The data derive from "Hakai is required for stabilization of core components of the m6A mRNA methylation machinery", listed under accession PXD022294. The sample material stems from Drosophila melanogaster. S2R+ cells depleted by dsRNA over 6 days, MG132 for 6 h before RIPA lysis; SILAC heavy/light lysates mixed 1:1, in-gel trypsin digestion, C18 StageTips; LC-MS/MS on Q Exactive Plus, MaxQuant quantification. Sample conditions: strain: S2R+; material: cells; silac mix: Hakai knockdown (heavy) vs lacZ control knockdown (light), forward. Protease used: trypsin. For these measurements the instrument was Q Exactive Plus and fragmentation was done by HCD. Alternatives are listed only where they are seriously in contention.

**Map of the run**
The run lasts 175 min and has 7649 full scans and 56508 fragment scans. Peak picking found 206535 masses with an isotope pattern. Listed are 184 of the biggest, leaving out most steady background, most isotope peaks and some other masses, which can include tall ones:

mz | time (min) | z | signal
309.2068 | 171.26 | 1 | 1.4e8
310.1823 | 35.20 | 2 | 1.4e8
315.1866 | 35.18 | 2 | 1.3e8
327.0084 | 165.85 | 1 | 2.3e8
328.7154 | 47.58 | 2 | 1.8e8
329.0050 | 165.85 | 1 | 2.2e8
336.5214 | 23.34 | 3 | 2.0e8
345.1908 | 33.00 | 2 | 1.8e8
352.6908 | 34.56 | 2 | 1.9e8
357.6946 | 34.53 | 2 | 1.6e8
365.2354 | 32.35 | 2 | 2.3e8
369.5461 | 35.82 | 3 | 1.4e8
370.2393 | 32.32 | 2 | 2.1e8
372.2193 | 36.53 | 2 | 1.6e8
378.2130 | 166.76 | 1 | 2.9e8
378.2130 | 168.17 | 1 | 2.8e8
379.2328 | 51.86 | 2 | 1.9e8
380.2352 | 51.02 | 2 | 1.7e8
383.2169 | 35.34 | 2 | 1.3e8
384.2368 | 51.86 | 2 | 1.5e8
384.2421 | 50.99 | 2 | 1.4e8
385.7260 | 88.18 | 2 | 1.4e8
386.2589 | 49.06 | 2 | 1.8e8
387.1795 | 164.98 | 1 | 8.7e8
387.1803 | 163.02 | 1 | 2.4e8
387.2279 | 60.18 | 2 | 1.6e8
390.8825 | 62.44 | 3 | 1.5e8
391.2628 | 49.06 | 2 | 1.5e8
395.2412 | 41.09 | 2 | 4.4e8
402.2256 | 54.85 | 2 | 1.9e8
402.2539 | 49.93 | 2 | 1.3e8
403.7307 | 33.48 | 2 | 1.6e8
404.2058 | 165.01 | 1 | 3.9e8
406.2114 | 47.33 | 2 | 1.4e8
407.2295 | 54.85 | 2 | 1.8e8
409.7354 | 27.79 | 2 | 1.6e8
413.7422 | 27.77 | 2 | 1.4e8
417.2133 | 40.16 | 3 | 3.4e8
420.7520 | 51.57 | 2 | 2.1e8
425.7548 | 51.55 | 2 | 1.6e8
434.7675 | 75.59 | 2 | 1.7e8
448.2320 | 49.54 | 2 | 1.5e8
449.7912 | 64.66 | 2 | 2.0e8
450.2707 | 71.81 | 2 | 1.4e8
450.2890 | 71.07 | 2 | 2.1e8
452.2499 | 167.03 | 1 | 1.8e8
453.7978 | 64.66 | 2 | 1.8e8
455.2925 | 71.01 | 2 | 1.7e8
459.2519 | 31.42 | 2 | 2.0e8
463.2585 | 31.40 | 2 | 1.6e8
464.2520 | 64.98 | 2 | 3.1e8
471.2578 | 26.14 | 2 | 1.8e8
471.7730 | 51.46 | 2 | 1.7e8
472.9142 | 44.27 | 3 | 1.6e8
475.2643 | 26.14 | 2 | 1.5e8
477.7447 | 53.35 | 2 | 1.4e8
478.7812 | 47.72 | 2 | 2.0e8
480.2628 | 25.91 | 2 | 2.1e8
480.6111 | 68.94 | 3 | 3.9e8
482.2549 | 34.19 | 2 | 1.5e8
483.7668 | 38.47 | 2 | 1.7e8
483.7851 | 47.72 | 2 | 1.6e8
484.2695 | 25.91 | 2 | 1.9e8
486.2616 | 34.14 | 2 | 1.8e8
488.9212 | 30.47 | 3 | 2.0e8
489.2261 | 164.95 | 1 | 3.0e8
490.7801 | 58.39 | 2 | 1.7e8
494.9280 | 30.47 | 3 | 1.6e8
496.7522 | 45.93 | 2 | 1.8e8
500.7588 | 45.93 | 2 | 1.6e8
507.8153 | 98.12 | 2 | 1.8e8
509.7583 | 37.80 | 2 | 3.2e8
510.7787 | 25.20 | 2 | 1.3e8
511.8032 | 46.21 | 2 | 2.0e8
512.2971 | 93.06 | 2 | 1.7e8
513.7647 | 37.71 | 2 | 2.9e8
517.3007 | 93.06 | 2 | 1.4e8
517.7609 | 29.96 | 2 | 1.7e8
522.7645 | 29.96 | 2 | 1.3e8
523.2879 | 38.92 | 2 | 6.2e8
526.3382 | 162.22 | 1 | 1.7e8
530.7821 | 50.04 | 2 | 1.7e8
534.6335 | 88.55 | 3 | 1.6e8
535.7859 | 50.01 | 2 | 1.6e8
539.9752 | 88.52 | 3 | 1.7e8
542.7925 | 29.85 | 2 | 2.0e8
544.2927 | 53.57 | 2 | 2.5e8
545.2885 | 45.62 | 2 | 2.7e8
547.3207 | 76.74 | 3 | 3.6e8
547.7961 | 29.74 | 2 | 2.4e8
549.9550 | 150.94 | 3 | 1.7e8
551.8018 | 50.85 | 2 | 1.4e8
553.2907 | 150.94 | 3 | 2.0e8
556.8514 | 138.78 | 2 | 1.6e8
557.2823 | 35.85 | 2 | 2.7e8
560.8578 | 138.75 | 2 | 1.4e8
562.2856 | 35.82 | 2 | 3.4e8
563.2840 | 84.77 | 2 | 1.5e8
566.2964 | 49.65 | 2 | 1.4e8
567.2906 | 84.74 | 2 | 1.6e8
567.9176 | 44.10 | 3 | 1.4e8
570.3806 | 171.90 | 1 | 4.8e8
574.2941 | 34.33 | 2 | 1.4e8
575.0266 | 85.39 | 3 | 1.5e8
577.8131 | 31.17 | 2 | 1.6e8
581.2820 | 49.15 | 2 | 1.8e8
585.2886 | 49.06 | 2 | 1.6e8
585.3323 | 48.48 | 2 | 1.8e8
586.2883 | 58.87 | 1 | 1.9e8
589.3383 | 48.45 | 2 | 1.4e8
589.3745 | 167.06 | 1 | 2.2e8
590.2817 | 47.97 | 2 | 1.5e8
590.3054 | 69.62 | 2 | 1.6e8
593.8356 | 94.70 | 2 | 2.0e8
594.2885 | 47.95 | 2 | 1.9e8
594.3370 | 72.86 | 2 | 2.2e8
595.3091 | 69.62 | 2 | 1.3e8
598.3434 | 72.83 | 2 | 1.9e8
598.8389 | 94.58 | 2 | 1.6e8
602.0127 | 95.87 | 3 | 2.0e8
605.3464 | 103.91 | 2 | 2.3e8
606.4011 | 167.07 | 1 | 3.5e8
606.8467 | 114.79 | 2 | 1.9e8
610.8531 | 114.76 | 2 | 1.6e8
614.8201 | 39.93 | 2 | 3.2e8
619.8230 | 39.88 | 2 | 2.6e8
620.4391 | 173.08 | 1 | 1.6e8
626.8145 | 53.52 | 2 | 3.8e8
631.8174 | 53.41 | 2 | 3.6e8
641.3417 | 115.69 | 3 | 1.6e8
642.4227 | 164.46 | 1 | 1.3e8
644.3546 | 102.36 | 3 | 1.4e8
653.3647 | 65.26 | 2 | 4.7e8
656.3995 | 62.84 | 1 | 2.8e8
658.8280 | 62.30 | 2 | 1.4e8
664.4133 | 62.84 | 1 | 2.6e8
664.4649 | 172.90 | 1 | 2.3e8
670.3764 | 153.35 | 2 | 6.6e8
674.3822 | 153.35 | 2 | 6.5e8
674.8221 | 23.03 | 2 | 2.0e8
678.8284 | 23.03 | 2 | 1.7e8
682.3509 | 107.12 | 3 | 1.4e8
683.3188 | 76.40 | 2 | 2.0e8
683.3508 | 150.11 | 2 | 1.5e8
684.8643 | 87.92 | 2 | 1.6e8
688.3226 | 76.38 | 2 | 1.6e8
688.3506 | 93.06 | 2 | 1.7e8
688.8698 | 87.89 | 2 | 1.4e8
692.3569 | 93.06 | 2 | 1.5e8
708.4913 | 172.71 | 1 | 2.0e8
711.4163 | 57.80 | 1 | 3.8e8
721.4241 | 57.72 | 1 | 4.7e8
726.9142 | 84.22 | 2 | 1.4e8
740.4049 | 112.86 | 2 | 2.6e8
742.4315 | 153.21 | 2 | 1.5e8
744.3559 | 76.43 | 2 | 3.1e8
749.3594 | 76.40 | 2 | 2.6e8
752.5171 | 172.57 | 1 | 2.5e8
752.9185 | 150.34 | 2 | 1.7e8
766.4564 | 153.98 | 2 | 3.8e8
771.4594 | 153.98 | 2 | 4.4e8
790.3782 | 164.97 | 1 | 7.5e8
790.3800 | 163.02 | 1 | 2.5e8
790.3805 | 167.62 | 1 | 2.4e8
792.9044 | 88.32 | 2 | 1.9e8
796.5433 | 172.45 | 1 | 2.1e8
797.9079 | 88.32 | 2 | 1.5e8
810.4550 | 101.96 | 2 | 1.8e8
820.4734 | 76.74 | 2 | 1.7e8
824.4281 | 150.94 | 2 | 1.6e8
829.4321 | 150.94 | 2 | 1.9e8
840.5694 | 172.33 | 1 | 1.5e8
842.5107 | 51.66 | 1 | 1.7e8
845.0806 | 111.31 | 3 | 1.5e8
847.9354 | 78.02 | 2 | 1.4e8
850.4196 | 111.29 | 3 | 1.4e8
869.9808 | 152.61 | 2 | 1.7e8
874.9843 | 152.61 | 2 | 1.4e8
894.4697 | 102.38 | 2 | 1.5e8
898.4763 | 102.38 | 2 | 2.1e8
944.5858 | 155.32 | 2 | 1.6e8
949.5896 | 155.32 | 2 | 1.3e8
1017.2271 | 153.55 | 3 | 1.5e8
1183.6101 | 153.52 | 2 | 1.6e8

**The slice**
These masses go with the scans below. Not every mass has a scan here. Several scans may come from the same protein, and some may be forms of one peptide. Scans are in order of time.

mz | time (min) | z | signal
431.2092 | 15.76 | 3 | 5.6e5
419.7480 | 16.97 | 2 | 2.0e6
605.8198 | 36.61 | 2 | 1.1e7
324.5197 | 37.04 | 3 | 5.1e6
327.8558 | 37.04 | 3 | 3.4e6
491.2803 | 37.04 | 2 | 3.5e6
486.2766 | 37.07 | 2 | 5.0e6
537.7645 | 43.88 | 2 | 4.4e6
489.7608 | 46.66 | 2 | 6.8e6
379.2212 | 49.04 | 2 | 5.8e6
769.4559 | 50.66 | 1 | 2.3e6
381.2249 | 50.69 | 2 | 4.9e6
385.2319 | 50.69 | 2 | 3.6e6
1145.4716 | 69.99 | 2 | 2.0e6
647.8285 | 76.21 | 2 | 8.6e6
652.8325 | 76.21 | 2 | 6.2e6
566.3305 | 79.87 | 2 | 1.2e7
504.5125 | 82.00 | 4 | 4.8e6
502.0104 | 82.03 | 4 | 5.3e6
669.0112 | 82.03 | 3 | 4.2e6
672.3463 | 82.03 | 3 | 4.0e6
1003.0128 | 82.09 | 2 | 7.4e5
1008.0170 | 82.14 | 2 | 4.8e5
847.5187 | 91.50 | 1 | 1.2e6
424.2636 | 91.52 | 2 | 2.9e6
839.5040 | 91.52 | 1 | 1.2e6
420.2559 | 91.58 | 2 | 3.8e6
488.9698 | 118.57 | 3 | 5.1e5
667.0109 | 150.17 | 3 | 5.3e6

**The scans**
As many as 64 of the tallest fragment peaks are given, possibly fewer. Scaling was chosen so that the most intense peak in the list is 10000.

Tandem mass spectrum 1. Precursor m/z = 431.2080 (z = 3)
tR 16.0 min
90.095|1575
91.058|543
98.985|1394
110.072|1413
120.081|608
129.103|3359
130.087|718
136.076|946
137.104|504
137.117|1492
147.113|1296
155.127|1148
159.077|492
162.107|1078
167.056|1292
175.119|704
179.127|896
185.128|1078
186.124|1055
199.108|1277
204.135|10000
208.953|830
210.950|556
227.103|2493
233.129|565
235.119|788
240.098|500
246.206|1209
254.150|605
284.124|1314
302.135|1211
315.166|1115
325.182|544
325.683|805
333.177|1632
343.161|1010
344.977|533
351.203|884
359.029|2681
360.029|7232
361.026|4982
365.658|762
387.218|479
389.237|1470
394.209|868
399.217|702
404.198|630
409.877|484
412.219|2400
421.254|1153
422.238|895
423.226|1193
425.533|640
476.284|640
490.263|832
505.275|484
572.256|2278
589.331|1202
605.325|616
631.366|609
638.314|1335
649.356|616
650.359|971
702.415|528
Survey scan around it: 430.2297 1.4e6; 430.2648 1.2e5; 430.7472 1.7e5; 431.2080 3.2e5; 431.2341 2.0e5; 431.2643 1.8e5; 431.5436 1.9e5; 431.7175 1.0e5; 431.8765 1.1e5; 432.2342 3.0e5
Possible identities: no confident match

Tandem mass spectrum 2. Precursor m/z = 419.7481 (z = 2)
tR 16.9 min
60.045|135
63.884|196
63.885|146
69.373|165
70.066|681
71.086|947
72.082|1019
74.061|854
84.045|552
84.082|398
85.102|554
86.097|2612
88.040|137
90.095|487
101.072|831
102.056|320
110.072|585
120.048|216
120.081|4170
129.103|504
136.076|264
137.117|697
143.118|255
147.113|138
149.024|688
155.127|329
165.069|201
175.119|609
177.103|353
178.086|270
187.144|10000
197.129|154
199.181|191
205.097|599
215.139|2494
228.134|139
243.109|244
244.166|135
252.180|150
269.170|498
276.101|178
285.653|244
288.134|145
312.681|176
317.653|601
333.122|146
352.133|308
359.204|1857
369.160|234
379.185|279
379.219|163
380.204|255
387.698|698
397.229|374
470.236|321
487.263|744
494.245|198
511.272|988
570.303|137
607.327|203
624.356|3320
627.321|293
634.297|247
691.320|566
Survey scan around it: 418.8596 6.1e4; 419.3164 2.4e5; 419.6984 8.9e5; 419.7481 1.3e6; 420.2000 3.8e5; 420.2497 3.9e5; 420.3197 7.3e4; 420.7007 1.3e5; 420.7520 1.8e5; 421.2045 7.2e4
Possible identities:
#1 TIINQNK(+8.01) (confidence 0.99)
Labelled peaks: 155.13 -> y1; 269.17 -> y2; 397.23 -> y3; 511.27 -> y4; 624.36 -> y5; 312.68 -> y5^2; 215.14 -> b2; 137.12 -> y1-H2O; 379.22 -> y3-H2O; 380.20 -> y3-NH3; 494.25 -> y4-NH3; 607.33 -> y5-NH3; 197.13 -> b2-H2O; 74.06 -> a1; 187.14 -> a2; 228.13 -> internal IN; 243.11 -> internal NQ; 470.24 -> internal INQN; 84.05 -> imm(Q-NH3); 86.10 -> imm(L/I); 101.07 -> imm(Q)

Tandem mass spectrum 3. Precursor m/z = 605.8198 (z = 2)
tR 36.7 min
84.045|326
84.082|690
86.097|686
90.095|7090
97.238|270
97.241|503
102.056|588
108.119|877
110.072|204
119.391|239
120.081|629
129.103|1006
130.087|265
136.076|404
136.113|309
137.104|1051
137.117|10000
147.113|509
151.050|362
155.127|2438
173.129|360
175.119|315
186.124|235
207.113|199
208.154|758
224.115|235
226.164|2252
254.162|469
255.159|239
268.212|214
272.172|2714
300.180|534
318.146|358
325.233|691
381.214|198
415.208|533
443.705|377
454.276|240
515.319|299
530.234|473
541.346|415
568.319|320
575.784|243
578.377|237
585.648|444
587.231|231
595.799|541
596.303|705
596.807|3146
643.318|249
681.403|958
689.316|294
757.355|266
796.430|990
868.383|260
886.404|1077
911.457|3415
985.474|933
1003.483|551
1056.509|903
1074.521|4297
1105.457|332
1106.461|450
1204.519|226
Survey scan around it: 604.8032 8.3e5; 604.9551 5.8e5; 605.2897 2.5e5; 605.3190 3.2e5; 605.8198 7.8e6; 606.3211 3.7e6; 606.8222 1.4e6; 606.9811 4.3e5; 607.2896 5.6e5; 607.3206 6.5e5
Possible identities:
#1 K(+8.01)YDDLNEVAK(+8.01) (confidence 0.99)
Labelled peaks: 155.13 -> y1; 226.16 -> y2; 325.23 -> y3; 454.28 -> y4; 568.32 -> y5; 681.40 -> y6; 796.43 -> y7; 911.46 -> y8; 1074.52 -> y9; 300.18 -> b2; 415.21 -> b3; 530.23 -> b4; 643.32 -> b5; 757.36 -> b6; 886.40 -> b7; 443.71 -> b7^2; 985.47 -> b8; 1056.51 -> b9; 137.12 -> y1-H2O; 208.15 -> y2-H2O; 596.81 -> precursor-H2O^2; 84.05 -> imm(E-H2O); 86.10 -> imm(L/I); 102.06 -> imm(E); 136.08 -> imm(Y)

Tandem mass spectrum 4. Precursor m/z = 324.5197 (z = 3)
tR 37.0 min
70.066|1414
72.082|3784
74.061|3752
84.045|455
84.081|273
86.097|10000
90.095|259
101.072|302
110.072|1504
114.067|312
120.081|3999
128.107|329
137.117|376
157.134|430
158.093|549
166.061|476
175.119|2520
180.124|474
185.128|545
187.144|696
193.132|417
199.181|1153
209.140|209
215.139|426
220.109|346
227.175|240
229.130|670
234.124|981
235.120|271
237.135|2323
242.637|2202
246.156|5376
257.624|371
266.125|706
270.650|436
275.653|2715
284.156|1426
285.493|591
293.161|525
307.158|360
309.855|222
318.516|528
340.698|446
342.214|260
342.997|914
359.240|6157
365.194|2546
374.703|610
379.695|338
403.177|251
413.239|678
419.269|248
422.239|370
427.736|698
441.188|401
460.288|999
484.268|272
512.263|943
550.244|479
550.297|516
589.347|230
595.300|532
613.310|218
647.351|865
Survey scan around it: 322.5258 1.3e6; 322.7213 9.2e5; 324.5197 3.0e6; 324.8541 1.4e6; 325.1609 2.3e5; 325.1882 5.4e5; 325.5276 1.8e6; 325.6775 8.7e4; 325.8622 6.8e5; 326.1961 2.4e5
Possible identities:
#1 VHQFTLAR (confidence 0.99)
Labelled peaks: 175.12 -> y1; 246.16 -> y2; 359.24 -> y3; 180.12 -> y3^2; 460.29 -> y4; 237.14 -> b2; 365.19 -> b3; 512.26 -> b4; 613.31 -> b5; 307.16 -> b5^2; 158.09 -> y1-NH3; 229.13 -> y2-NH3; 342.21 -> y3-NH3; 589.35 -> y5-H2O; 427.74 -> y7-H2O^2; 595.30 -> b5-H2O; 209.14 -> a2; 484.27 -> a4; 318.52 -> precursor-H2O^3; 157.13 -> internal LA-CO; 185.13 -> internal LA; 187.14 -> internal TL-CO; 215.14 -> internal TL; 266.13 -> internal HQ; 72.08 -> imm(V); 74.06 -> imm(T); 84.05 -> imm(Q-NH3); 86.10 -> imm(L/I); 101.07 -> imm(Q); 110.07 -> imm(H); 120.08 -> imm(F)

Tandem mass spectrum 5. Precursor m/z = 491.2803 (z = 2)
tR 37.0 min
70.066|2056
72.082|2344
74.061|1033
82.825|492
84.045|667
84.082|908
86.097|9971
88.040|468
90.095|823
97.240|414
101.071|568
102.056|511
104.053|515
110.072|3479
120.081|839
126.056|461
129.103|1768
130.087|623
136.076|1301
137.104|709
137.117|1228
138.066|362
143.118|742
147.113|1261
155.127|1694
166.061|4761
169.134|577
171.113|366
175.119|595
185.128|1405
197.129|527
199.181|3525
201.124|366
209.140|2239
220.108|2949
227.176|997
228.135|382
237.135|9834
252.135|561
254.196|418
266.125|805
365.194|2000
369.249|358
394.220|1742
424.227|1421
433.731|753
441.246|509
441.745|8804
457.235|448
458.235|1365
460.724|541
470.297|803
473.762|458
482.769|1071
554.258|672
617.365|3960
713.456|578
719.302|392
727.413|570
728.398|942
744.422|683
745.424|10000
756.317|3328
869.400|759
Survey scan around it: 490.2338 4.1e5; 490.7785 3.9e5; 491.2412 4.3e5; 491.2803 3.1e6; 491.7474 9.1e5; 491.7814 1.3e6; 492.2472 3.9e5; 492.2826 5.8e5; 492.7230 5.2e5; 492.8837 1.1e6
Against scan 4, the neutral mass is about 10.01 Da heavier. Recurring here: that scan's b2 and b3. Moved by the same mass: that scan's y1 to 185.13, y3 to 369.25, y4 to 470.30.
Possible identities:
#1 VHQFTLAR(+10.01) (confidence 0.99)
Labelled peaks: 185.13 -> y1; 369.25 -> y3; 470.30 -> y4; 617.37 -> y5; 745.42 -> y6; 441.75 -> y7^2; 237.14 -> b2; 365.19 -> b3; 727.41 -> y6-H2O; 728.40 -> y6-NH3; 209.14 -> a2; 482.77 -> precursor-NH3^2; 266.13 -> internal HQ; 72.08 -> imm(V); 74.06 -> imm(T); 84.05 -> imm(Q-NH3); 86.10 -> imm(L/I); 101.07 -> imm(Q); 110.07 -> imm(H); 120.08 -> imm(F)

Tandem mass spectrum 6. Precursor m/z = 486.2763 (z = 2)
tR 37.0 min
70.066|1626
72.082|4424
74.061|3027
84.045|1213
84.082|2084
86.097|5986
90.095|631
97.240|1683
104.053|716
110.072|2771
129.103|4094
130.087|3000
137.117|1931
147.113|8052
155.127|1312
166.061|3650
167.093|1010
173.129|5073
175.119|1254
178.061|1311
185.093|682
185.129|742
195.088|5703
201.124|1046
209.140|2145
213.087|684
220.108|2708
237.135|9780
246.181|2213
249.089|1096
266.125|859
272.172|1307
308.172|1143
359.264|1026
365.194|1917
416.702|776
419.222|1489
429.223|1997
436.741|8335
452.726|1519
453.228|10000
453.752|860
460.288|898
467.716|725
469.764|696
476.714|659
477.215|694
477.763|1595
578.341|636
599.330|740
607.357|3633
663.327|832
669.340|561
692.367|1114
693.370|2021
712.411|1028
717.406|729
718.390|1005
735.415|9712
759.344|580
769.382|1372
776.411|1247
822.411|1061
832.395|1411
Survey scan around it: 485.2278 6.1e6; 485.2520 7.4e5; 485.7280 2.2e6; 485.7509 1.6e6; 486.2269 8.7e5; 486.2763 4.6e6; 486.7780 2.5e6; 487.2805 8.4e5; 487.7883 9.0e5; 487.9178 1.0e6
The same neutral mass as scan 4, at another charge and at about the same time. Recurring here: that scan's b2, b3, y1 and y4.
Possible identities:
#1 VHQFTLAR (confidence 0.98)
Labelled peaks: 175.12 -> y1; 460.29 -> y4; 607.36 -> y5; 735.42 -> y6; 436.74 -> y7^2; 237.14 -> b2; 365.19 -> b3; 717.41 -> y6-H2O; 718.39 -> y6-NH3; 209.14 -> a2; 477.76 -> precursor-NH3^2; 72.08 -> imm(V); 74.06 -> imm(T); 84.05 -> imm(Q-NH3); 86.10 -> imm(L/I); 110.07 -> imm(H)

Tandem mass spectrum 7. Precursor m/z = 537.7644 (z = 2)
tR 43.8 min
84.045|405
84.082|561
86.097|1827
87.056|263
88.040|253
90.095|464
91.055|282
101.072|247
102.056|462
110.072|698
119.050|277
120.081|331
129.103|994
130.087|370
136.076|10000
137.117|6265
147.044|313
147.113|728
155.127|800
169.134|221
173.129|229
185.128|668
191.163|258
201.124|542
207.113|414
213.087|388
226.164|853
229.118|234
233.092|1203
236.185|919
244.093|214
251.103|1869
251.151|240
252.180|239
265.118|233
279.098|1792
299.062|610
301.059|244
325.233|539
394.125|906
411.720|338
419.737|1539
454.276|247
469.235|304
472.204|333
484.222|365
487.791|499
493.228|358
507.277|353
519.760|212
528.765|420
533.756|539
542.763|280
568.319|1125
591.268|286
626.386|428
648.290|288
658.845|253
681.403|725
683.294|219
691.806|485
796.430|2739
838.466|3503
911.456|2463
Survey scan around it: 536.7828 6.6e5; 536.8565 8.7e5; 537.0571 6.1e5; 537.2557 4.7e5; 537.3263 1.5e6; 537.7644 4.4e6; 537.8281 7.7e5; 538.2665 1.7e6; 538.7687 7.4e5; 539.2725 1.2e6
Against scan 3, this peptide measures about 136.11 Da lighter. The peaks in common include scan 3's y1, y2, y3, y4, y5, y6, y7 and y8. Shifted by that mass: scan 3's b3 to 279.10 (b2 here), b4 to 394.13 (b3 here).
Possible identities:
#1 YDDLNEVAK(+8.01) (confidence 0.99)
Labelled peaks: 155.13 -> y1; 226.16 -> y2; 325.23 -> y3; 454.28 -> y4; 568.32 -> y5; 681.40 -> y6; 796.43 -> y7; 911.46 -> y8; 279.10 -> b2; 394.13 -> b3; 137.12 -> y1-H2O; 251.10 -> a2; 201.12 -> internal DL-CO; 229.12 -> internal DL; 244.09 -> internal NE; 472.20 -> internal DLNE; 84.05 -> imm(E-H2O); 86.10 -> imm(L/I); 87.06 -> imm(N); 88.04 -> imm(D); 102.06 -> imm(E); 136.08 -> imm(Y)

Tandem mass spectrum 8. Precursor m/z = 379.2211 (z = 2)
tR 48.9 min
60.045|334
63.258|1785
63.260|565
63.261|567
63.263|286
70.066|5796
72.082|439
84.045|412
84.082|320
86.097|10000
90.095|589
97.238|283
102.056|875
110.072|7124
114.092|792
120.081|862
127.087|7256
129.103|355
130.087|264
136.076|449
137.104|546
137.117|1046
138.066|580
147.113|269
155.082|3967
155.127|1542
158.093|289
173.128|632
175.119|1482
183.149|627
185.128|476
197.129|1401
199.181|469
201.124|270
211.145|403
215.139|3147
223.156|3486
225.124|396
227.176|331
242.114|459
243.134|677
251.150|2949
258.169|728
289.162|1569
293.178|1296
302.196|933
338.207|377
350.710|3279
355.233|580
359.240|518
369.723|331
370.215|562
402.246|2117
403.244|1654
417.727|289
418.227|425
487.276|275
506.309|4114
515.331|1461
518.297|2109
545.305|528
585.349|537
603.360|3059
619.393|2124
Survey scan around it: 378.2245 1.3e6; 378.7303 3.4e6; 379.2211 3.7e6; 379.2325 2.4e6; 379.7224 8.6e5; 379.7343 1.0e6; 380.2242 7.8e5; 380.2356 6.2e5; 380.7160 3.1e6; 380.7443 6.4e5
Possible identities:
#1 GPSLTFK(+8.01) (confidence 0.99)
Labelled peaks: 155.13 -> y1; 302.20 -> y2; 403.24 -> y3; 603.36 -> y5; 350.71 -> y6^2; 155.08 -> b2; 242.11 -> b3; 137.12 -> y1-H2O; 585.35 -> y5-H2O; 293.18 -> y5-H2O^2; 127.09 -> a2; 370.22 -> precursor-H2O^2; 173.13 -> internal SL-CO; 197.13 -> internal LT-H2O; 201.12 -> internal SL; 215.14 -> internal LT; 60.05 -> imm(S); 70.07 -> imm(P); 86.10 -> imm(L/I); 120.08 -> imm(F)

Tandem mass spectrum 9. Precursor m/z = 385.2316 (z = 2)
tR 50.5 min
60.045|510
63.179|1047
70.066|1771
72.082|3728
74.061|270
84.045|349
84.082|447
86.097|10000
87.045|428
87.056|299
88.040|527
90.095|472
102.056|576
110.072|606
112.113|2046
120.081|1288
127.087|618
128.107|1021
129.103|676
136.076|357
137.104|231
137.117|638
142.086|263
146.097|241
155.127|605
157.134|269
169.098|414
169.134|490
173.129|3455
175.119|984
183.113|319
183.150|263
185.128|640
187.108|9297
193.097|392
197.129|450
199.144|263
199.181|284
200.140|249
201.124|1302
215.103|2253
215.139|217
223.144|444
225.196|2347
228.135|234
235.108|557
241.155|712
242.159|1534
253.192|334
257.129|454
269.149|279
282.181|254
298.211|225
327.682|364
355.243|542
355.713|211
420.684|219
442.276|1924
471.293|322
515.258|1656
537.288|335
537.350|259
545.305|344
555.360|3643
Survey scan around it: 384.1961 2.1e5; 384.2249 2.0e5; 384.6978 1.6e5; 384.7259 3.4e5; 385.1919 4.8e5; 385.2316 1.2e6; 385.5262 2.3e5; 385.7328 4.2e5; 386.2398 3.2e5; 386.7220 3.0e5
Possible identities:
#1 DVISLSK(+8.01) (confidence 0.99)
Labelled peaks: 155.13 -> y1; 242.16 -> y2; 355.24 -> y3; 442.28 -> y4; 555.36 -> y5; 215.10 -> b2; 137.12 -> y1-H2O; 537.35 -> y5-H2O; 88.04 -> a1; 187.11 -> a2; 173.13 -> internal IS-CO; 183.11 -> internal IS-H2O; 201.12 -> internal IS; 60.05 -> imm(S); 72.08 -> imm(V); 86.10 -> imm(L/I)

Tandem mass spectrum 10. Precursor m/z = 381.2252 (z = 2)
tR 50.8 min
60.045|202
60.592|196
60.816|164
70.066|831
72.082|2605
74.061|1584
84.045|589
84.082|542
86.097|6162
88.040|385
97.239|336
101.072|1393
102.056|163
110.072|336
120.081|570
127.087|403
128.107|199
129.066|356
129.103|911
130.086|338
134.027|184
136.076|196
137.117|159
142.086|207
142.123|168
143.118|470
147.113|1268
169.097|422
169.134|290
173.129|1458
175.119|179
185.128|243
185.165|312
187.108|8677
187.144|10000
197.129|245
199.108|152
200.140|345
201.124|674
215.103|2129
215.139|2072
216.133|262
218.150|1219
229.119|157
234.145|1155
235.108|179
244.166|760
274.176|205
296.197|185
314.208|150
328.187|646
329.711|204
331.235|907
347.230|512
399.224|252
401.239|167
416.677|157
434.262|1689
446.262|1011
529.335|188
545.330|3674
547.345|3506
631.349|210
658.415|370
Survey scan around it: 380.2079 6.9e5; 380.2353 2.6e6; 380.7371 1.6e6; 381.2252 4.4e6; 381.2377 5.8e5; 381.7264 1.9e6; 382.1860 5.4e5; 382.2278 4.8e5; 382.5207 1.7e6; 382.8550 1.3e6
Relative to scan 9, the neutral mass is about 8.01 Da lighter. Recurring here: scan 9's b2. Moved by the same mass: scan 9's y1 to 147.11, y2 to 234.15, y3 to 347.23, y4 to 434.26, y5 to 547.35.
Possible identities:
#1 DVISLSK (confidence 0.75)
Labelled peaks: 147.11 -> y1; 234.15 -> y2; 347.23 -> y3; 434.26 -> y4; 547.35 -> y5; 274.18 -> y5^2; 215.10 -> b2; 328.19 -> b3; 129.10 -> y1-H2O; 130.09 -> y1-NH3; 216.13 -> y2-H2O; 529.34 -> y5-H2O; 88.04 -> a1; 187.11 -> a2; 173.13 -> internal IS-CO; 201.12 -> internal IS; 401.24 -> internal ISLS; 60.05 -> imm(S); 72.08 -> imm(V); 84.08 -> imm(K-NH3); 86.10 -> imm(L/I)
Probable second peptide in the scan: TLVDIAK [z=2] - 215.14 -> b2; 218.15 -> y2; 314.21 -> b3; 331.24 -> y3; 446.26 -> y4; 545.33 -> y5; 658.42 -> y6

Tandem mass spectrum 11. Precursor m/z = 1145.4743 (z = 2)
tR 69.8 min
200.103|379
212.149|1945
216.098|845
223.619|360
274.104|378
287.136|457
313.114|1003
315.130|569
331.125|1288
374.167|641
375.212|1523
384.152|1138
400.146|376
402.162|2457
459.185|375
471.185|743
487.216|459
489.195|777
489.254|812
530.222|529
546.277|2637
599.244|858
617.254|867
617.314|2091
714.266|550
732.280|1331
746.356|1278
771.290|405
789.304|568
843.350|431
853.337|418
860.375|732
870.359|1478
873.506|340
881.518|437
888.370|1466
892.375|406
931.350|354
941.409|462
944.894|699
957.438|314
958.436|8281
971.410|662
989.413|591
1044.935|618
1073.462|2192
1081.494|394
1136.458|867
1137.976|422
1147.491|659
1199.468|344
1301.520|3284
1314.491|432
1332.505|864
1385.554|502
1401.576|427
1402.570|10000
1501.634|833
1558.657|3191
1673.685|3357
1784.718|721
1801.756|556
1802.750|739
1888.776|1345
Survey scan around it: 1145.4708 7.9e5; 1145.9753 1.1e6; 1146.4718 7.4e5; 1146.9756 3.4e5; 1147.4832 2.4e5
Possible identities:
#1 SDAGASQDGVTC(+125.05)DPDEAGNYGK(+8.01) (confidence 0.99)
Labelled peaks: 212.15 -> y2; 375.21 -> y3; 489.25 -> y4; 546.28 -> y5; 617.31 -> y6; 746.36 -> y7; 958.44 -> y9; 1073.46 -> y10; 1301.52 -> y11; 1402.57 -> y12; 1501.63 -> y13; 1558.66 -> y14; 1673.69 -> y15; 1801.76 -> y16; 1888.78 -> y17; 944.89 -> y17^2; 274.10 -> b3; 331.13 -> b4; 402.16 -> b5; 489.20 -> b6; 617.25 -> b7; 732.28 -> b8; 789.30 -> b9; 888.37 -> b10; 989.41 -> b11; 1332.51 -> b13; 941.41 -> y9-NH3; 1385.55 -> y12-NH3; 1784.72 -> y16-NH3; 892.38 -> y16-H2O^2; 313.11 -> b4-H2O; 384.15 -> b5-H2O; 471.19 -> b6-H2O; 599.24 -> b7-H2O; 714.27 -> b8-H2O; 771.29 -> b9-H2O; 870.36 -> b10-H2O; 971.41 -> b11-H2O; 1199.47 -> b12-H2O; 1314.49 -> b13-H2O; 374.17 -> a5; 860.38 -> a10; 1136.46 -> precursor-H2O^2; 200.10 -> internal AGA; 216.10 -> internal SQ; 287.14 -> internal ASQ; 315.13 -> internal DAGA; 1802.75 -> y16 isotope

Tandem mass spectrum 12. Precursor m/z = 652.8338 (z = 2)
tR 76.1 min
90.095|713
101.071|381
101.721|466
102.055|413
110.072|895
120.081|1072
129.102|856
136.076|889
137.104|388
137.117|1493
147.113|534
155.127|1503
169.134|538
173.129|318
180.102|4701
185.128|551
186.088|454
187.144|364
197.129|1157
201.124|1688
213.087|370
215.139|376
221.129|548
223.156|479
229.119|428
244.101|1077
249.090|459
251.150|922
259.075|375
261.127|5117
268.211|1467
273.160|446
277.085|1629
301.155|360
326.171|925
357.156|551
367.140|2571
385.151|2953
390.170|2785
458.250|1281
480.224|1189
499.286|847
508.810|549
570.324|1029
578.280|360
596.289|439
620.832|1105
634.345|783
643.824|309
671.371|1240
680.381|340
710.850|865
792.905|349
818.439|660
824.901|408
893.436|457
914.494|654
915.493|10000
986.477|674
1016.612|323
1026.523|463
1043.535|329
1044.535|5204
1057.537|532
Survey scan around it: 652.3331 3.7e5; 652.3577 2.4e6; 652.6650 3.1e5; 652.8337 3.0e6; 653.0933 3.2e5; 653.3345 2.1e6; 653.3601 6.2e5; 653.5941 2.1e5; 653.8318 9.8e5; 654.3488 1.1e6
Possible identities:
#1 IM(+15.99)EPFTASNLR(+10.01) (confidence 0.99)
Labelled peaks: 185.13 -> y1; 499.29 -> y4; 570.32 -> y5; 671.37 -> y6; 818.44 -> y7; 915.49 -> y8; 458.25 -> y8^2; 1044.54 -> y9; 596.29 -> y10^2; 261.13 -> b2; 390.17 -> b3; 1026.52 -> y9-H2O; 197.13 -> b2-CH4SO; 326.17 -> b3-CH4SO; 620.83 -> precursor-CH4SO^2; 643.82 -> precursor-H2O^2; 249.09 -> internal M(+15.99)E-CO; 259.08 -> internal M(+15.99)E-H2O; 277.09 -> internal M(+15.99)E; 102.06 -> imm(E); 120.08 -> imm(F)

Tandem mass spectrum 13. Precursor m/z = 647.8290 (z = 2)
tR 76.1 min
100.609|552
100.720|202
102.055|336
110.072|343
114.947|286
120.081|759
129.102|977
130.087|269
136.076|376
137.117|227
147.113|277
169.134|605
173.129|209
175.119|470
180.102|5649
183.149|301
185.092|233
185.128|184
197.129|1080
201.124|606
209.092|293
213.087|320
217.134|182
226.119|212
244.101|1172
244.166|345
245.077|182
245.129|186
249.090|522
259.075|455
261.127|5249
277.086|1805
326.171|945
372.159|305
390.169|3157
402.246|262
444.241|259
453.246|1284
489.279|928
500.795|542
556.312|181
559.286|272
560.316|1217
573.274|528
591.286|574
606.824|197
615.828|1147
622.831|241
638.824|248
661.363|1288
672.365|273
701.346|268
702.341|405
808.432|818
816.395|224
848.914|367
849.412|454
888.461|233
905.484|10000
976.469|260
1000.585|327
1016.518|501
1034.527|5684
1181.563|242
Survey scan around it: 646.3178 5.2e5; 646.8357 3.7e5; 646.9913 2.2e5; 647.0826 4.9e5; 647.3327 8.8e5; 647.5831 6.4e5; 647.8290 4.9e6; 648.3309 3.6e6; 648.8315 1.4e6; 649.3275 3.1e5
Compared with scan 12, this peptide measures about 10.01 Da lighter. Shared peaks include scan 12's b2 and b3. Moved by the same mass: scan 12's y1 to 175.12, y4 to 489.28, y5 to 560.32, y6 to 661.36, y7 to 808.43.
Possible identities:
#1 IM(+15.99)EPFTASNLR (confidence 0.99)
Labelled peaks: 175.12 -> y1; 402.25 -> y3; 489.28 -> y4; 560.32 -> y5; 661.36 -> y6; 808.43 -> y7; 905.48 -> y8; 453.25 -> y8^2; 1034.53 -> y9; 1181.56 -> y10; 591.29 -> y10^2; 261.13 -> b2; 390.17 -> b3; 888.46 -> y8-NH3; 444.24 -> y8-H2O^2; 1016.52 -> y9-H2O; 559.29 -> y10-CH4SO^2; 197.13 -> b2-CH4SO; 326.17 -> b3-CH4SO; 372.16 -> b3-H2O; 615.83 -> precursor-CH4SO^2; 638.82 -> precursor-H2O^2; 217.13 -> internal PF-CO; 245.13 -> internal PF; 249.09 -> internal M(+15.99)E-CO; 259.08 -> internal M(+15.99)E-H2O; 277.09 -> internal M(+15.99)E; 102.06 -> imm(E); 120.08 -> imm(F)

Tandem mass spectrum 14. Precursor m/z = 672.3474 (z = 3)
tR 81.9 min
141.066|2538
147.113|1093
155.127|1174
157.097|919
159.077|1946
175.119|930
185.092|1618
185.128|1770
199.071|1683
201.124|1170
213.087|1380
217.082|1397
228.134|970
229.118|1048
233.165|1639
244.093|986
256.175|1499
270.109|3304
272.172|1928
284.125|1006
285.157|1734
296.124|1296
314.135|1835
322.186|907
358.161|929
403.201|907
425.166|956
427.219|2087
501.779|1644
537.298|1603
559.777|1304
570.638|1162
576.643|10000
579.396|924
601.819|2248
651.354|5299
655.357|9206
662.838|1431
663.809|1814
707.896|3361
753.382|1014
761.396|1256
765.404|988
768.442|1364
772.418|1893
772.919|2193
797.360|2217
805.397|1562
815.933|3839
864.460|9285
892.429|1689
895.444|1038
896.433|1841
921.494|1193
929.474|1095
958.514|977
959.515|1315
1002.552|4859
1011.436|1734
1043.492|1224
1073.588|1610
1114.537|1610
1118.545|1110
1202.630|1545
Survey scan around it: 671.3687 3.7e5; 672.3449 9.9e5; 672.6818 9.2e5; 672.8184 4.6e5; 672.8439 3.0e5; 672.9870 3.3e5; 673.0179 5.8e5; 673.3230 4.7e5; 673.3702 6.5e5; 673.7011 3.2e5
Possible identities:
#1 ASEPSEIVEAPHSFVIHR(+10.01) (confidence 0.99)
Labelled peaks: 185.13 -> y1; 322.19 -> y2; 768.44 -> y6; 1002.55 -> y8; 501.78 -> y8^2; 1073.59 -> y9; 537.30 -> y9^2; 1202.63 -> y10; 601.82 -> y10^2; 651.35 -> y11^2; 707.90 -> y12^2; 772.42 -> y13^2; 815.93 -> y14^2; 864.46 -> y15^2; 576.64 -> y15^3; 159.08 -> b2; 141.07 -> b2-H2O; 270.11 -> b3-H2O; 296.12 -> internal SEP-H2O; 314.14 -> internal SEP; 427.22 -> internal PSEI; 772.92 -> y13^2 isotope

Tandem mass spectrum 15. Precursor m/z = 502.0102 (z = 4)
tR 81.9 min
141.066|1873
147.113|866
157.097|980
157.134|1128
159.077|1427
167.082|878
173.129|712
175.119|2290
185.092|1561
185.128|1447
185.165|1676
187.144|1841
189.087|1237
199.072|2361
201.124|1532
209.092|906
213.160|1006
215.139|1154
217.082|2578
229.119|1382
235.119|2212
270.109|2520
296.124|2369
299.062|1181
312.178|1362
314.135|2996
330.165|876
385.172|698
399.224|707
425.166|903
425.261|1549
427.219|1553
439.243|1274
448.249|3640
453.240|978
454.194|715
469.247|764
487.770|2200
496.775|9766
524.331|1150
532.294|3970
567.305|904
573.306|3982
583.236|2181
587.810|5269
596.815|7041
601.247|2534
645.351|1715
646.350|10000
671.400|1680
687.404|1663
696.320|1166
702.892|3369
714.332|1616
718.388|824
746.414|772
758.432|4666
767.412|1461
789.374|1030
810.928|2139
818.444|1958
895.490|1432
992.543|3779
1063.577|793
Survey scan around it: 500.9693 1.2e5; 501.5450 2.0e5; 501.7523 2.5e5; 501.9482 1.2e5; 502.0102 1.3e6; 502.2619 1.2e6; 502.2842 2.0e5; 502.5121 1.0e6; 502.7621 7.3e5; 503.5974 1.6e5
Relative to scan 14, the neutral mass is about 10.01 Da lighter. The peaks in common include that scan's b2. Moved by the same mass, divided by the ion's charge: scan 14's y1 to 175.12, y2 to 312.18, y6 to 758.43, y8 to 992.54, y8^2 to 496.78.
Possible identities:
#1 ASEPSEIVEAPHSFVIHR (confidence 0.99)
Labelled peaks: 175.12 -> y1; 312.18 -> y2; 425.26 -> y3; 524.33 -> y4; 671.40 -> y5; 758.43 -> y6; 895.49 -> y7; 448.25 -> y7^2; 992.54 -> y8; 496.78 -> y8^2; 1063.58 -> y9; 532.29 -> y9^2; 596.82 -> y10^2; 646.35 -> y11^2; 702.89 -> y12^2; 767.41 -> y13^2; 810.93 -> y14^2; 573.31 -> y15^3; 159.08 -> b2; 385.17 -> b4; 601.25 -> b6; 714.33 -> b7; 439.24 -> y7-H2O^2; 487.77 -> y8-H2O^2; 587.81 -> y10-H2O^2; 141.07 -> b2-H2O; 270.11 -> b3-H2O; 454.19 -> b5-H2O; 583.24 -> b6-H2O; 696.32 -> b7-H2O; 157.10 -> internal PS-CO; 167.08 -> internal PS-H2O; 185.09 -> internal PS; 185.17 -> internal IV-CO; 189.09 -> internal SE-CO; 199.07 -> internal SE-H2O; 201.12 -> internal VE-CO; 213.16 -> internal IV; 217.08 -> internal SE; 229.12 -> internal VE; 235.12 -> internal PH; 296.12 -> internal SEP-H2O; 314.14 -> internal SEP; 330.17 -> internal SEI; 427.22 -> internal PSEI

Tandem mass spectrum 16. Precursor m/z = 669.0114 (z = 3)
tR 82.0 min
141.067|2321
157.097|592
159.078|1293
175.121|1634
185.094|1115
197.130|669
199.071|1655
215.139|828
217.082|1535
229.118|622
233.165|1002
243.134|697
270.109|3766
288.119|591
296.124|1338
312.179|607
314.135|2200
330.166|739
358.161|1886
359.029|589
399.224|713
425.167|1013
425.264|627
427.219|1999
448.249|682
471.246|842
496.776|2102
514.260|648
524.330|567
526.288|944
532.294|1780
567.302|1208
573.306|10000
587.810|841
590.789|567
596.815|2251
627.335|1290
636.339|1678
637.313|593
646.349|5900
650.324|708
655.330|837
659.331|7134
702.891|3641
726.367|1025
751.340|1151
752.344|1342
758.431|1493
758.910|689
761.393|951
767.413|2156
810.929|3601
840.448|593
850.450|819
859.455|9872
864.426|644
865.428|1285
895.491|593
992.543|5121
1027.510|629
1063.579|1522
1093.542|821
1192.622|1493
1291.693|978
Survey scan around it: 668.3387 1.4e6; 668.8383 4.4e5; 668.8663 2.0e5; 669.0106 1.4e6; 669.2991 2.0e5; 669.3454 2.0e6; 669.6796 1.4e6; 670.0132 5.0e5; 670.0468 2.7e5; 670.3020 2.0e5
The same neutral mass as scan 15, at another charge and at about the same time. Recurring here: that scan's y9, y9^2, y10^2, y11^2, y12^2, y13^2, y14^2 and y15^3.
Possible identities:
#1 ASEPSEIVEAPHSFVIHR (confidence 0.99)
Labelled peaks: 175.12 -> y1; 312.18 -> y2; 425.26 -> y3; 524.33 -> y4; 758.43 -> y6; 895.49 -> y7; 448.25 -> y7^2; 992.54 -> y8; 496.78 -> y8^2; 1063.58 -> y9; 532.29 -> y9^2; 1192.62 -> y10; 596.82 -> y10^2; 1291.69 -> y11; 646.35 -> y11^2; 702.89 -> y12^2; 767.41 -> y13^2; 810.93 -> y14^2; 859.46 -> y15^2; 573.31 -> y15^3; 159.08 -> b2; 288.12 -> b3; 587.81 -> y10-H2O^2; 850.45 -> y15-H2O^2; 141.07 -> b2-H2O; 270.11 -> b3-H2O; 157.10 -> internal PS-CO; 185.09 -> internal PS; 199.07 -> internal SE-H2O; 215.14 -> internal EI-CO; 217.08 -> internal SE; 229.12 -> internal VE; 243.13 -> internal EI; 296.12 -> internal SEP-H2O; 314.14 -> internal SEP; 330.17 -> internal SEI; 427.22 -> internal PSEI; 471.25 -> internal EIVE; 526.29 -> internal PSEIV; 655.33 -> internal PSEIVE

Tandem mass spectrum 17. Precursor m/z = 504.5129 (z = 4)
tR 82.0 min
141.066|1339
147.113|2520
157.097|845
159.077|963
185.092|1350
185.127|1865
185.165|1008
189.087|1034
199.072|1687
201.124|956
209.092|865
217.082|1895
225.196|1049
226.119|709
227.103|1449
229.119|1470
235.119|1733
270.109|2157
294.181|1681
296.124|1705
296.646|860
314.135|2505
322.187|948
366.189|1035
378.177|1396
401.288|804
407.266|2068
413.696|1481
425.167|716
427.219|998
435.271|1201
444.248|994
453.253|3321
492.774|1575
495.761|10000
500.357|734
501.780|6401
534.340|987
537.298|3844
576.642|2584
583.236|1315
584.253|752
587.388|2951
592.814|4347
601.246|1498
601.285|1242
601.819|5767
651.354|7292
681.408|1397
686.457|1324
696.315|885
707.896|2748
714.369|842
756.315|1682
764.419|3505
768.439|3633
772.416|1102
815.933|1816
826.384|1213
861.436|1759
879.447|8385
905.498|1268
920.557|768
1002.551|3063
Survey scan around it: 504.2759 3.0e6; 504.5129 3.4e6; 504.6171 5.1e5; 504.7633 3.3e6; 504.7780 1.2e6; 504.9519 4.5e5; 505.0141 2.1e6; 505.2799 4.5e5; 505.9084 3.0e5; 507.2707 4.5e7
Same neutral mass as scan 14, at another charge and at about the same time. Shared peaks include that scan's y8^2, y9^2, y10^2, y11^2, y12^2, y13^2, y14^2 and y15^3.
Possible identities:
#1 ASEPSEIVEAPHSFVIHR(+10.01) (confidence 0.99)
Labelled peaks: 185.13 -> y1; 322.19 -> y2; 435.27 -> y3; 534.34 -> y4; 681.41 -> y5; 768.44 -> y6; 905.50 -> y7; 453.25 -> y7^2; 1002.55 -> y8; 501.78 -> y8^2; 537.30 -> y9^2; 601.82 -> y10^2; 651.35 -> y11^2; 707.90 -> y12^2; 772.42 -> y13^2; 815.93 -> y14^2; 576.64 -> y15^3; 159.08 -> b2; 601.25 -> b6; 444.25 -> y7-H2O^2; 492.77 -> y8-H2O^2; 592.81 -> y10-H2O^2; 141.07 -> b2-H2O; 270.11 -> b3-H2O; 583.24 -> b6-H2O; 696.32 -> b7-H2O; 157.10 -> internal PS-CO; 185.09 -> internal PS; 189.09 -> internal SE-CO; 199.07 -> internal SE-H2O; 201.12 -> internal VE-CO; 209.09 -> internal EP-H2O; 217.08 -> internal SE; 227.10 -> internal EP; 229.12 -> internal VE; 235.12 -> internal PH; 296.12 -> internal SEP-H2O; 314.14 -> internal SEP; 427.22 -> internal PSEI

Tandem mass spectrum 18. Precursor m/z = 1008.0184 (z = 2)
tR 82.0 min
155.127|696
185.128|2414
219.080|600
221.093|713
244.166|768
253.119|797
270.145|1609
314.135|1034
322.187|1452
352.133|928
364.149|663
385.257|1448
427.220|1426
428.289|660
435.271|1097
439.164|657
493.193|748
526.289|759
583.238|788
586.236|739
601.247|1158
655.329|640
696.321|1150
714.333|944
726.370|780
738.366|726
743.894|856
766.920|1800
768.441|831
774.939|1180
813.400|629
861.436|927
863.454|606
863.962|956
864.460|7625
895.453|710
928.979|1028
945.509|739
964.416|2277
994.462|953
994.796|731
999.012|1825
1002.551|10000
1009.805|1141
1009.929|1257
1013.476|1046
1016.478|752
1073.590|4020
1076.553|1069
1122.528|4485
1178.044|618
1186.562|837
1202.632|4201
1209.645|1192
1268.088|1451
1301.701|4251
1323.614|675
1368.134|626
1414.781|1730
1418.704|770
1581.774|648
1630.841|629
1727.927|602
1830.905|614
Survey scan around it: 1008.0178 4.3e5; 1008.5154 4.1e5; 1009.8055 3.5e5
The same neutral mass as scan 17, in a different charge state and at about the same time. Shared peaks include scan 17's b6, y1, y2, y3, y6 and y8.
Possible identities:
#1 ASEPSEIVEAPHSFVIHR(+10.01) (confidence 0.99)
Labelled peaks: 185.13 -> y1; 322.19 -> y2; 435.27 -> y3; 768.44 -> y6; 1002.55 -> y8; 1073.59 -> y9; 1202.63 -> y10; 1301.70 -> y11; 1414.78 -> y12; 1727.93 -> y15; 864.46 -> y15^2; 928.98 -> y16^2; 601.25 -> b6; 714.33 -> b7; 813.40 -> b8; 1013.48 -> b10; 1830.91 -> b17; 583.24 -> b6-H2O; 696.32 -> b7-H2O; 999.01 -> precursor-H2O^2; 314.14 -> internal SEP; 427.22 -> internal PSEI; 526.29 -> internal PSEIV; 655.33 -> internal PSEIVE

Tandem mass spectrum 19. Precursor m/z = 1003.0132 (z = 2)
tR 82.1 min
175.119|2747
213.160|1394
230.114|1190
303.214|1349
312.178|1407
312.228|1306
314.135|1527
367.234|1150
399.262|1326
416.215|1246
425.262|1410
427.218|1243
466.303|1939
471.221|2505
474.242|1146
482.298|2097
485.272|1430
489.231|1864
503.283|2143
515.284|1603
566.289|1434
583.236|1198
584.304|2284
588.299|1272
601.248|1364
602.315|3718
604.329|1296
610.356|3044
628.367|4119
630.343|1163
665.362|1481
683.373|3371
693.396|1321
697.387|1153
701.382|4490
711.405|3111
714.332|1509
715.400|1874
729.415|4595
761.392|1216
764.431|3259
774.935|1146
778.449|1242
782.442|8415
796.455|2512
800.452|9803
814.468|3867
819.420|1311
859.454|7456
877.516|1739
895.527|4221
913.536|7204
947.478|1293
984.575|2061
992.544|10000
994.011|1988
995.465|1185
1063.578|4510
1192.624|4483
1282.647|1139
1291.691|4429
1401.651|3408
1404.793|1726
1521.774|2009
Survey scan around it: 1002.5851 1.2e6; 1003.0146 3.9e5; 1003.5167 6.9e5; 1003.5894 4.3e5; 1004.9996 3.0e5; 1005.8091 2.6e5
Same neutral mass as scan 15, at another charge and at about the same time. The peaks in common include scan 15's b6, b7, y1, y2, y3, y8 and y9.
Possible identities:
#1 ASEPSEIVEAPHSFVIHR (confidence 0.99)
Labelled peaks: 175.12 -> y1; 312.18 -> y2; 425.26 -> y3; 992.54 -> y8; 1063.58 -> y9; 1192.62 -> y10; 1291.69 -> y11; 859.45 -> y15^2; 601.25 -> b6; 714.33 -> b7; 588.30 -> y10-NH3^2; 583.24 -> b6-H2O; 995.47 -> b10-H2O; 994.01 -> precursor-H2O^2; 314.14 -> internal SEP; 427.22 -> internal PSEI

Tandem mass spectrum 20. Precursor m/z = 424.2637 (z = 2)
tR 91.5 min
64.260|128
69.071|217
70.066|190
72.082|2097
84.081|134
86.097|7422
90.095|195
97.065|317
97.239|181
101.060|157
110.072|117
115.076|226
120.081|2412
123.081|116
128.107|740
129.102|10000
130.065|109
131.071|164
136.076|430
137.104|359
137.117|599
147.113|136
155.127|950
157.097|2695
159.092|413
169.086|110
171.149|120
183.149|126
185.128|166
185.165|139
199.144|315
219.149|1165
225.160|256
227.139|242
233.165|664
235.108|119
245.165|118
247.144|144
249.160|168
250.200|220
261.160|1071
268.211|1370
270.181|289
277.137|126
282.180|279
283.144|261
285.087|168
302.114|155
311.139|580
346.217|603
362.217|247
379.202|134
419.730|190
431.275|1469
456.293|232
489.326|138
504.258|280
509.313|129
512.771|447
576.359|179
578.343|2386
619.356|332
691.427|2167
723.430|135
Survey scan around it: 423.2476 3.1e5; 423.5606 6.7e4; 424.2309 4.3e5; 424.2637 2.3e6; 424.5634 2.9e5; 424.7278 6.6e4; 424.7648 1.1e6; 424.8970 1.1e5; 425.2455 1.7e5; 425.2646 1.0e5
Possible identities:
#1 GVIFYLK(+8.01) (confidence 0.98)
Labelled peaks: 155.13 -> y1; 268.21 -> y2; 431.28 -> y3; 578.34 -> y4; 691.43 -> y5; 346.22 -> y5^2; 157.10 -> b2; 270.18 -> b3; 137.12 -> y1-H2O; 250.20 -> y2-H2O; 129.10 -> a2; 233.17 -> internal IF-CO; 261.16 -> internal IF; 283.14 -> internal FY-CO; 311.14 -> internal FY; 72.08 -> imm(V); 86.10 -> imm(L/I); 120.08 -> imm(F); 136.08 -> imm(Y)

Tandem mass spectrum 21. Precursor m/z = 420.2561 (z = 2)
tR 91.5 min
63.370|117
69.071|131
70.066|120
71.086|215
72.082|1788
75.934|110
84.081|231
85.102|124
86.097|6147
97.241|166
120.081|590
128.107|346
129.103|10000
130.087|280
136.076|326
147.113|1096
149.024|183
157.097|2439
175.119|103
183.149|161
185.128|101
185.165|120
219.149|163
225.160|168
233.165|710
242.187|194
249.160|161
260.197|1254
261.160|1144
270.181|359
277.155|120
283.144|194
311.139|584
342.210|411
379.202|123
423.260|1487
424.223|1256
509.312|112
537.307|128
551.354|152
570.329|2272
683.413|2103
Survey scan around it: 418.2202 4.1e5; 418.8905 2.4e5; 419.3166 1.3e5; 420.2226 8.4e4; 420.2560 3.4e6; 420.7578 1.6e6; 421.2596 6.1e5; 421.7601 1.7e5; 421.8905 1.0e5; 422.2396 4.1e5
Relative to scan 20, the neutral mass is about 8.02 Da lighter. Shared peaks include scan 20's b2 and b3. Shifted by that mass: that scan's y1 to 147.11, y2 to 260.20, y3 to 423.26, y4 to 570.33, y5 to 683.41.
Possible identities:
#1 GVIFYLK (confidence 0.95)
Labelled peaks: 147.11 -> y1; 260.20 -> y2; 423.26 -> y3; 570.33 -> y4; 683.41 -> y5; 342.21 -> y5^2; 157.10 -> b2; 270.18 -> b3; 130.09 -> y1-NH3; 277.16 -> y4-NH3^2; 129.10 -> a2; 242.19 -> a3; 233.17 -> internal IF-CO; 261.16 -> internal IF; 283.14 -> internal FY-CO; 311.14 -> internal FY; 424.22 -> internal IFY; 537.31 -> internal IFYL; 72.08 -> imm(V); 84.08 -> imm(K-NH3); 86.10 -> imm(L/I); 120.08 -> imm(F); 136.08 -> imm(Y)

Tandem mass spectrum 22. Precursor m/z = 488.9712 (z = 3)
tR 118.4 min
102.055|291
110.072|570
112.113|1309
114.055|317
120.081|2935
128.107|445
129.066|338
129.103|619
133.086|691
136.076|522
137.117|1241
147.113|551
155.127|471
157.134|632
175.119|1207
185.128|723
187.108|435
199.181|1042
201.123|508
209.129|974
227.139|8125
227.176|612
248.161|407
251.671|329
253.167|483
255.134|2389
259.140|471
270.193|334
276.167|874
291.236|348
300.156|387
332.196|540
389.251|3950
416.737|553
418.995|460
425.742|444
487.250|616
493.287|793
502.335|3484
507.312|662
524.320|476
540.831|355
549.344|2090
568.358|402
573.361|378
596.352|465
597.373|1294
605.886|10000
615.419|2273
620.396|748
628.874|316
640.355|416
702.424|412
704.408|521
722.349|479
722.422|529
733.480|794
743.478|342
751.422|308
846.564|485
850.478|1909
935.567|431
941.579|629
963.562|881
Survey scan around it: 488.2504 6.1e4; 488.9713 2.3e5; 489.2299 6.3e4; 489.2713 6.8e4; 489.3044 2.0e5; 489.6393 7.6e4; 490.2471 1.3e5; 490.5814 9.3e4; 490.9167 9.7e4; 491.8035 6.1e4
Possible identities: no confident match

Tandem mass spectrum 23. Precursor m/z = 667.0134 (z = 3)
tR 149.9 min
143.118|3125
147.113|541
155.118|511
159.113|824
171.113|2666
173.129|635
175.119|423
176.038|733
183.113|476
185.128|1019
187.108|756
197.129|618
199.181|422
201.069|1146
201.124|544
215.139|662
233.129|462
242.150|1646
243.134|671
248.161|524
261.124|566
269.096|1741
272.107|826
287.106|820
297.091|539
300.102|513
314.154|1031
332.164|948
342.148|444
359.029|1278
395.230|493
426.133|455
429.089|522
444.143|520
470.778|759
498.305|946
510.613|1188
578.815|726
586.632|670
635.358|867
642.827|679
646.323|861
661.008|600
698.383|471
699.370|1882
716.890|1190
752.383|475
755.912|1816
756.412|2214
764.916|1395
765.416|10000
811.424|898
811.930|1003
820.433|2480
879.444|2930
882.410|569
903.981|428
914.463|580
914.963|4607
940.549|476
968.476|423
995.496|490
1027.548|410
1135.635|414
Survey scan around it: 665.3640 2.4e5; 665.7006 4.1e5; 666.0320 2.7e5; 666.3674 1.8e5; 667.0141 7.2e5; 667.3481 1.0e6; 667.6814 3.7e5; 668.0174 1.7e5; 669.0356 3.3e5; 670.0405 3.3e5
Possible identities:
#1 GLAC(+125.05)PYITDLTLDFR(+10.01)R(+10.01) (confidence 0.99)
Labelled peaks: 185.13 -> y1; 498.31 -> y3; 940.55 -> y7; 470.78 -> y7^2; 578.82 -> y9^2; 635.36 -> y10^2; 716.89 -> y11^2; 765.42 -> y12^2; 879.44 -> y13^2; 586.63 -> y13^3; 914.96 -> y14^2; 171.11 -> b2; 242.15 -> b3; 756.41 -> y12-H2O^2; 143.12 -> a2; 661.01 -> precursor-H2O^3; 197.13 -> internal IT-H2O; 215.14 -> internal IT; 233.13 -> internal PY-CO; 261.12 -> internal PY; 272.11 -> internal AC(+125.05)-CO; 300.10 -> internal AC(+125.05)

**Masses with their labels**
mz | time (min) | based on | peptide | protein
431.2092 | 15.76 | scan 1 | not assigned | -
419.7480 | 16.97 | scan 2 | TIINQNK(+8.01) | AIF
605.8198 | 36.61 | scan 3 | K(+8.01)YDDLNEVAK(+8.01) | AIF
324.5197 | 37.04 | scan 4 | VHQFTLAR | ppan
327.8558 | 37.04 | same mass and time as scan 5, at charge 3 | VHQFTLAR(+10.01) | ppan
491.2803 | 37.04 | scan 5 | VHQFTLAR(+10.01) | ppan
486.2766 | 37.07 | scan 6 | VHQFTLAR | ppan
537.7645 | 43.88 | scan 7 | YDDLNEVAK(+8.01) | AIF
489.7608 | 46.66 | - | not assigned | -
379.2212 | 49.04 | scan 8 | GPSLTFK(+8.01) | ppan
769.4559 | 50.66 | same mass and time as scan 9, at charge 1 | DVISLSK(+8.01) | ppan
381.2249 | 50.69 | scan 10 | DVISLSK (uncertain) | ppan, if the peptide is right
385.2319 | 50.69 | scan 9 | DVISLSK(+8.01) | ppan
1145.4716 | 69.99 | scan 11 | SDAGASQDGVTC(+125.05)DPDEAGNYGK(+8.01) | AIF
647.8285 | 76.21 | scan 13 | IM(+15.99)EPFTASNLR | ppan
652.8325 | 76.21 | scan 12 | IM(+15.99)EPFTASNLR(+10.01) | ppan
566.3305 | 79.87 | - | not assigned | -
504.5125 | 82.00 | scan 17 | ASEPSEIVEAPHSFVIHR(+10.01) | ppan
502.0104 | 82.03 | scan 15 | ASEPSEIVEAPHSFVIHR | ppan
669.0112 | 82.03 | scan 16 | ASEPSEIVEAPHSFVIHR | ppan
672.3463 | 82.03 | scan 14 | ASEPSEIVEAPHSFVIHR(+10.01) | ppan
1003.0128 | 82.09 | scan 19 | ASEPSEIVEAPHSFVIHR | ppan
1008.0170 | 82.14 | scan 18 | ASEPSEIVEAPHSFVIHR(+10.01) | ppan
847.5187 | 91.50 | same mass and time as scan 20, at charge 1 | GVIFYLK(+8.01) | AIF
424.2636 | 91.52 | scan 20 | GVIFYLK(+8.01) | AIF
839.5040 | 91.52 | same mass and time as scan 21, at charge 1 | GVIFYLK | AIF
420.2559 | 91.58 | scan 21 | GVIFYLK | AIF
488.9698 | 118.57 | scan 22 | not assigned | -
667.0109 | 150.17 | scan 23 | GLAC(+125.05)PYITDLTLDFR(+10.01)R(+10.01) | ppan

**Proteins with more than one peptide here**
- Scans 2, 3, 7, 11, 20 and 21: 5 peptides of Putative apoptosis-inducing factor 1, mitochondrial (AIF, Q9VQ79). These scans cover residues 668-696 and 717-733 of its 739 residues.
- Scans 4, 5, 6, 8, 9, 12, 13, 14, 15, 16, 17, 18, 19 and 23: 6 peptides of Protein Peter pan (ppan, Q9VDE5). These scans cover residues 18-62 and 104-125 of its 460 residues. Scan 10 may belong here too.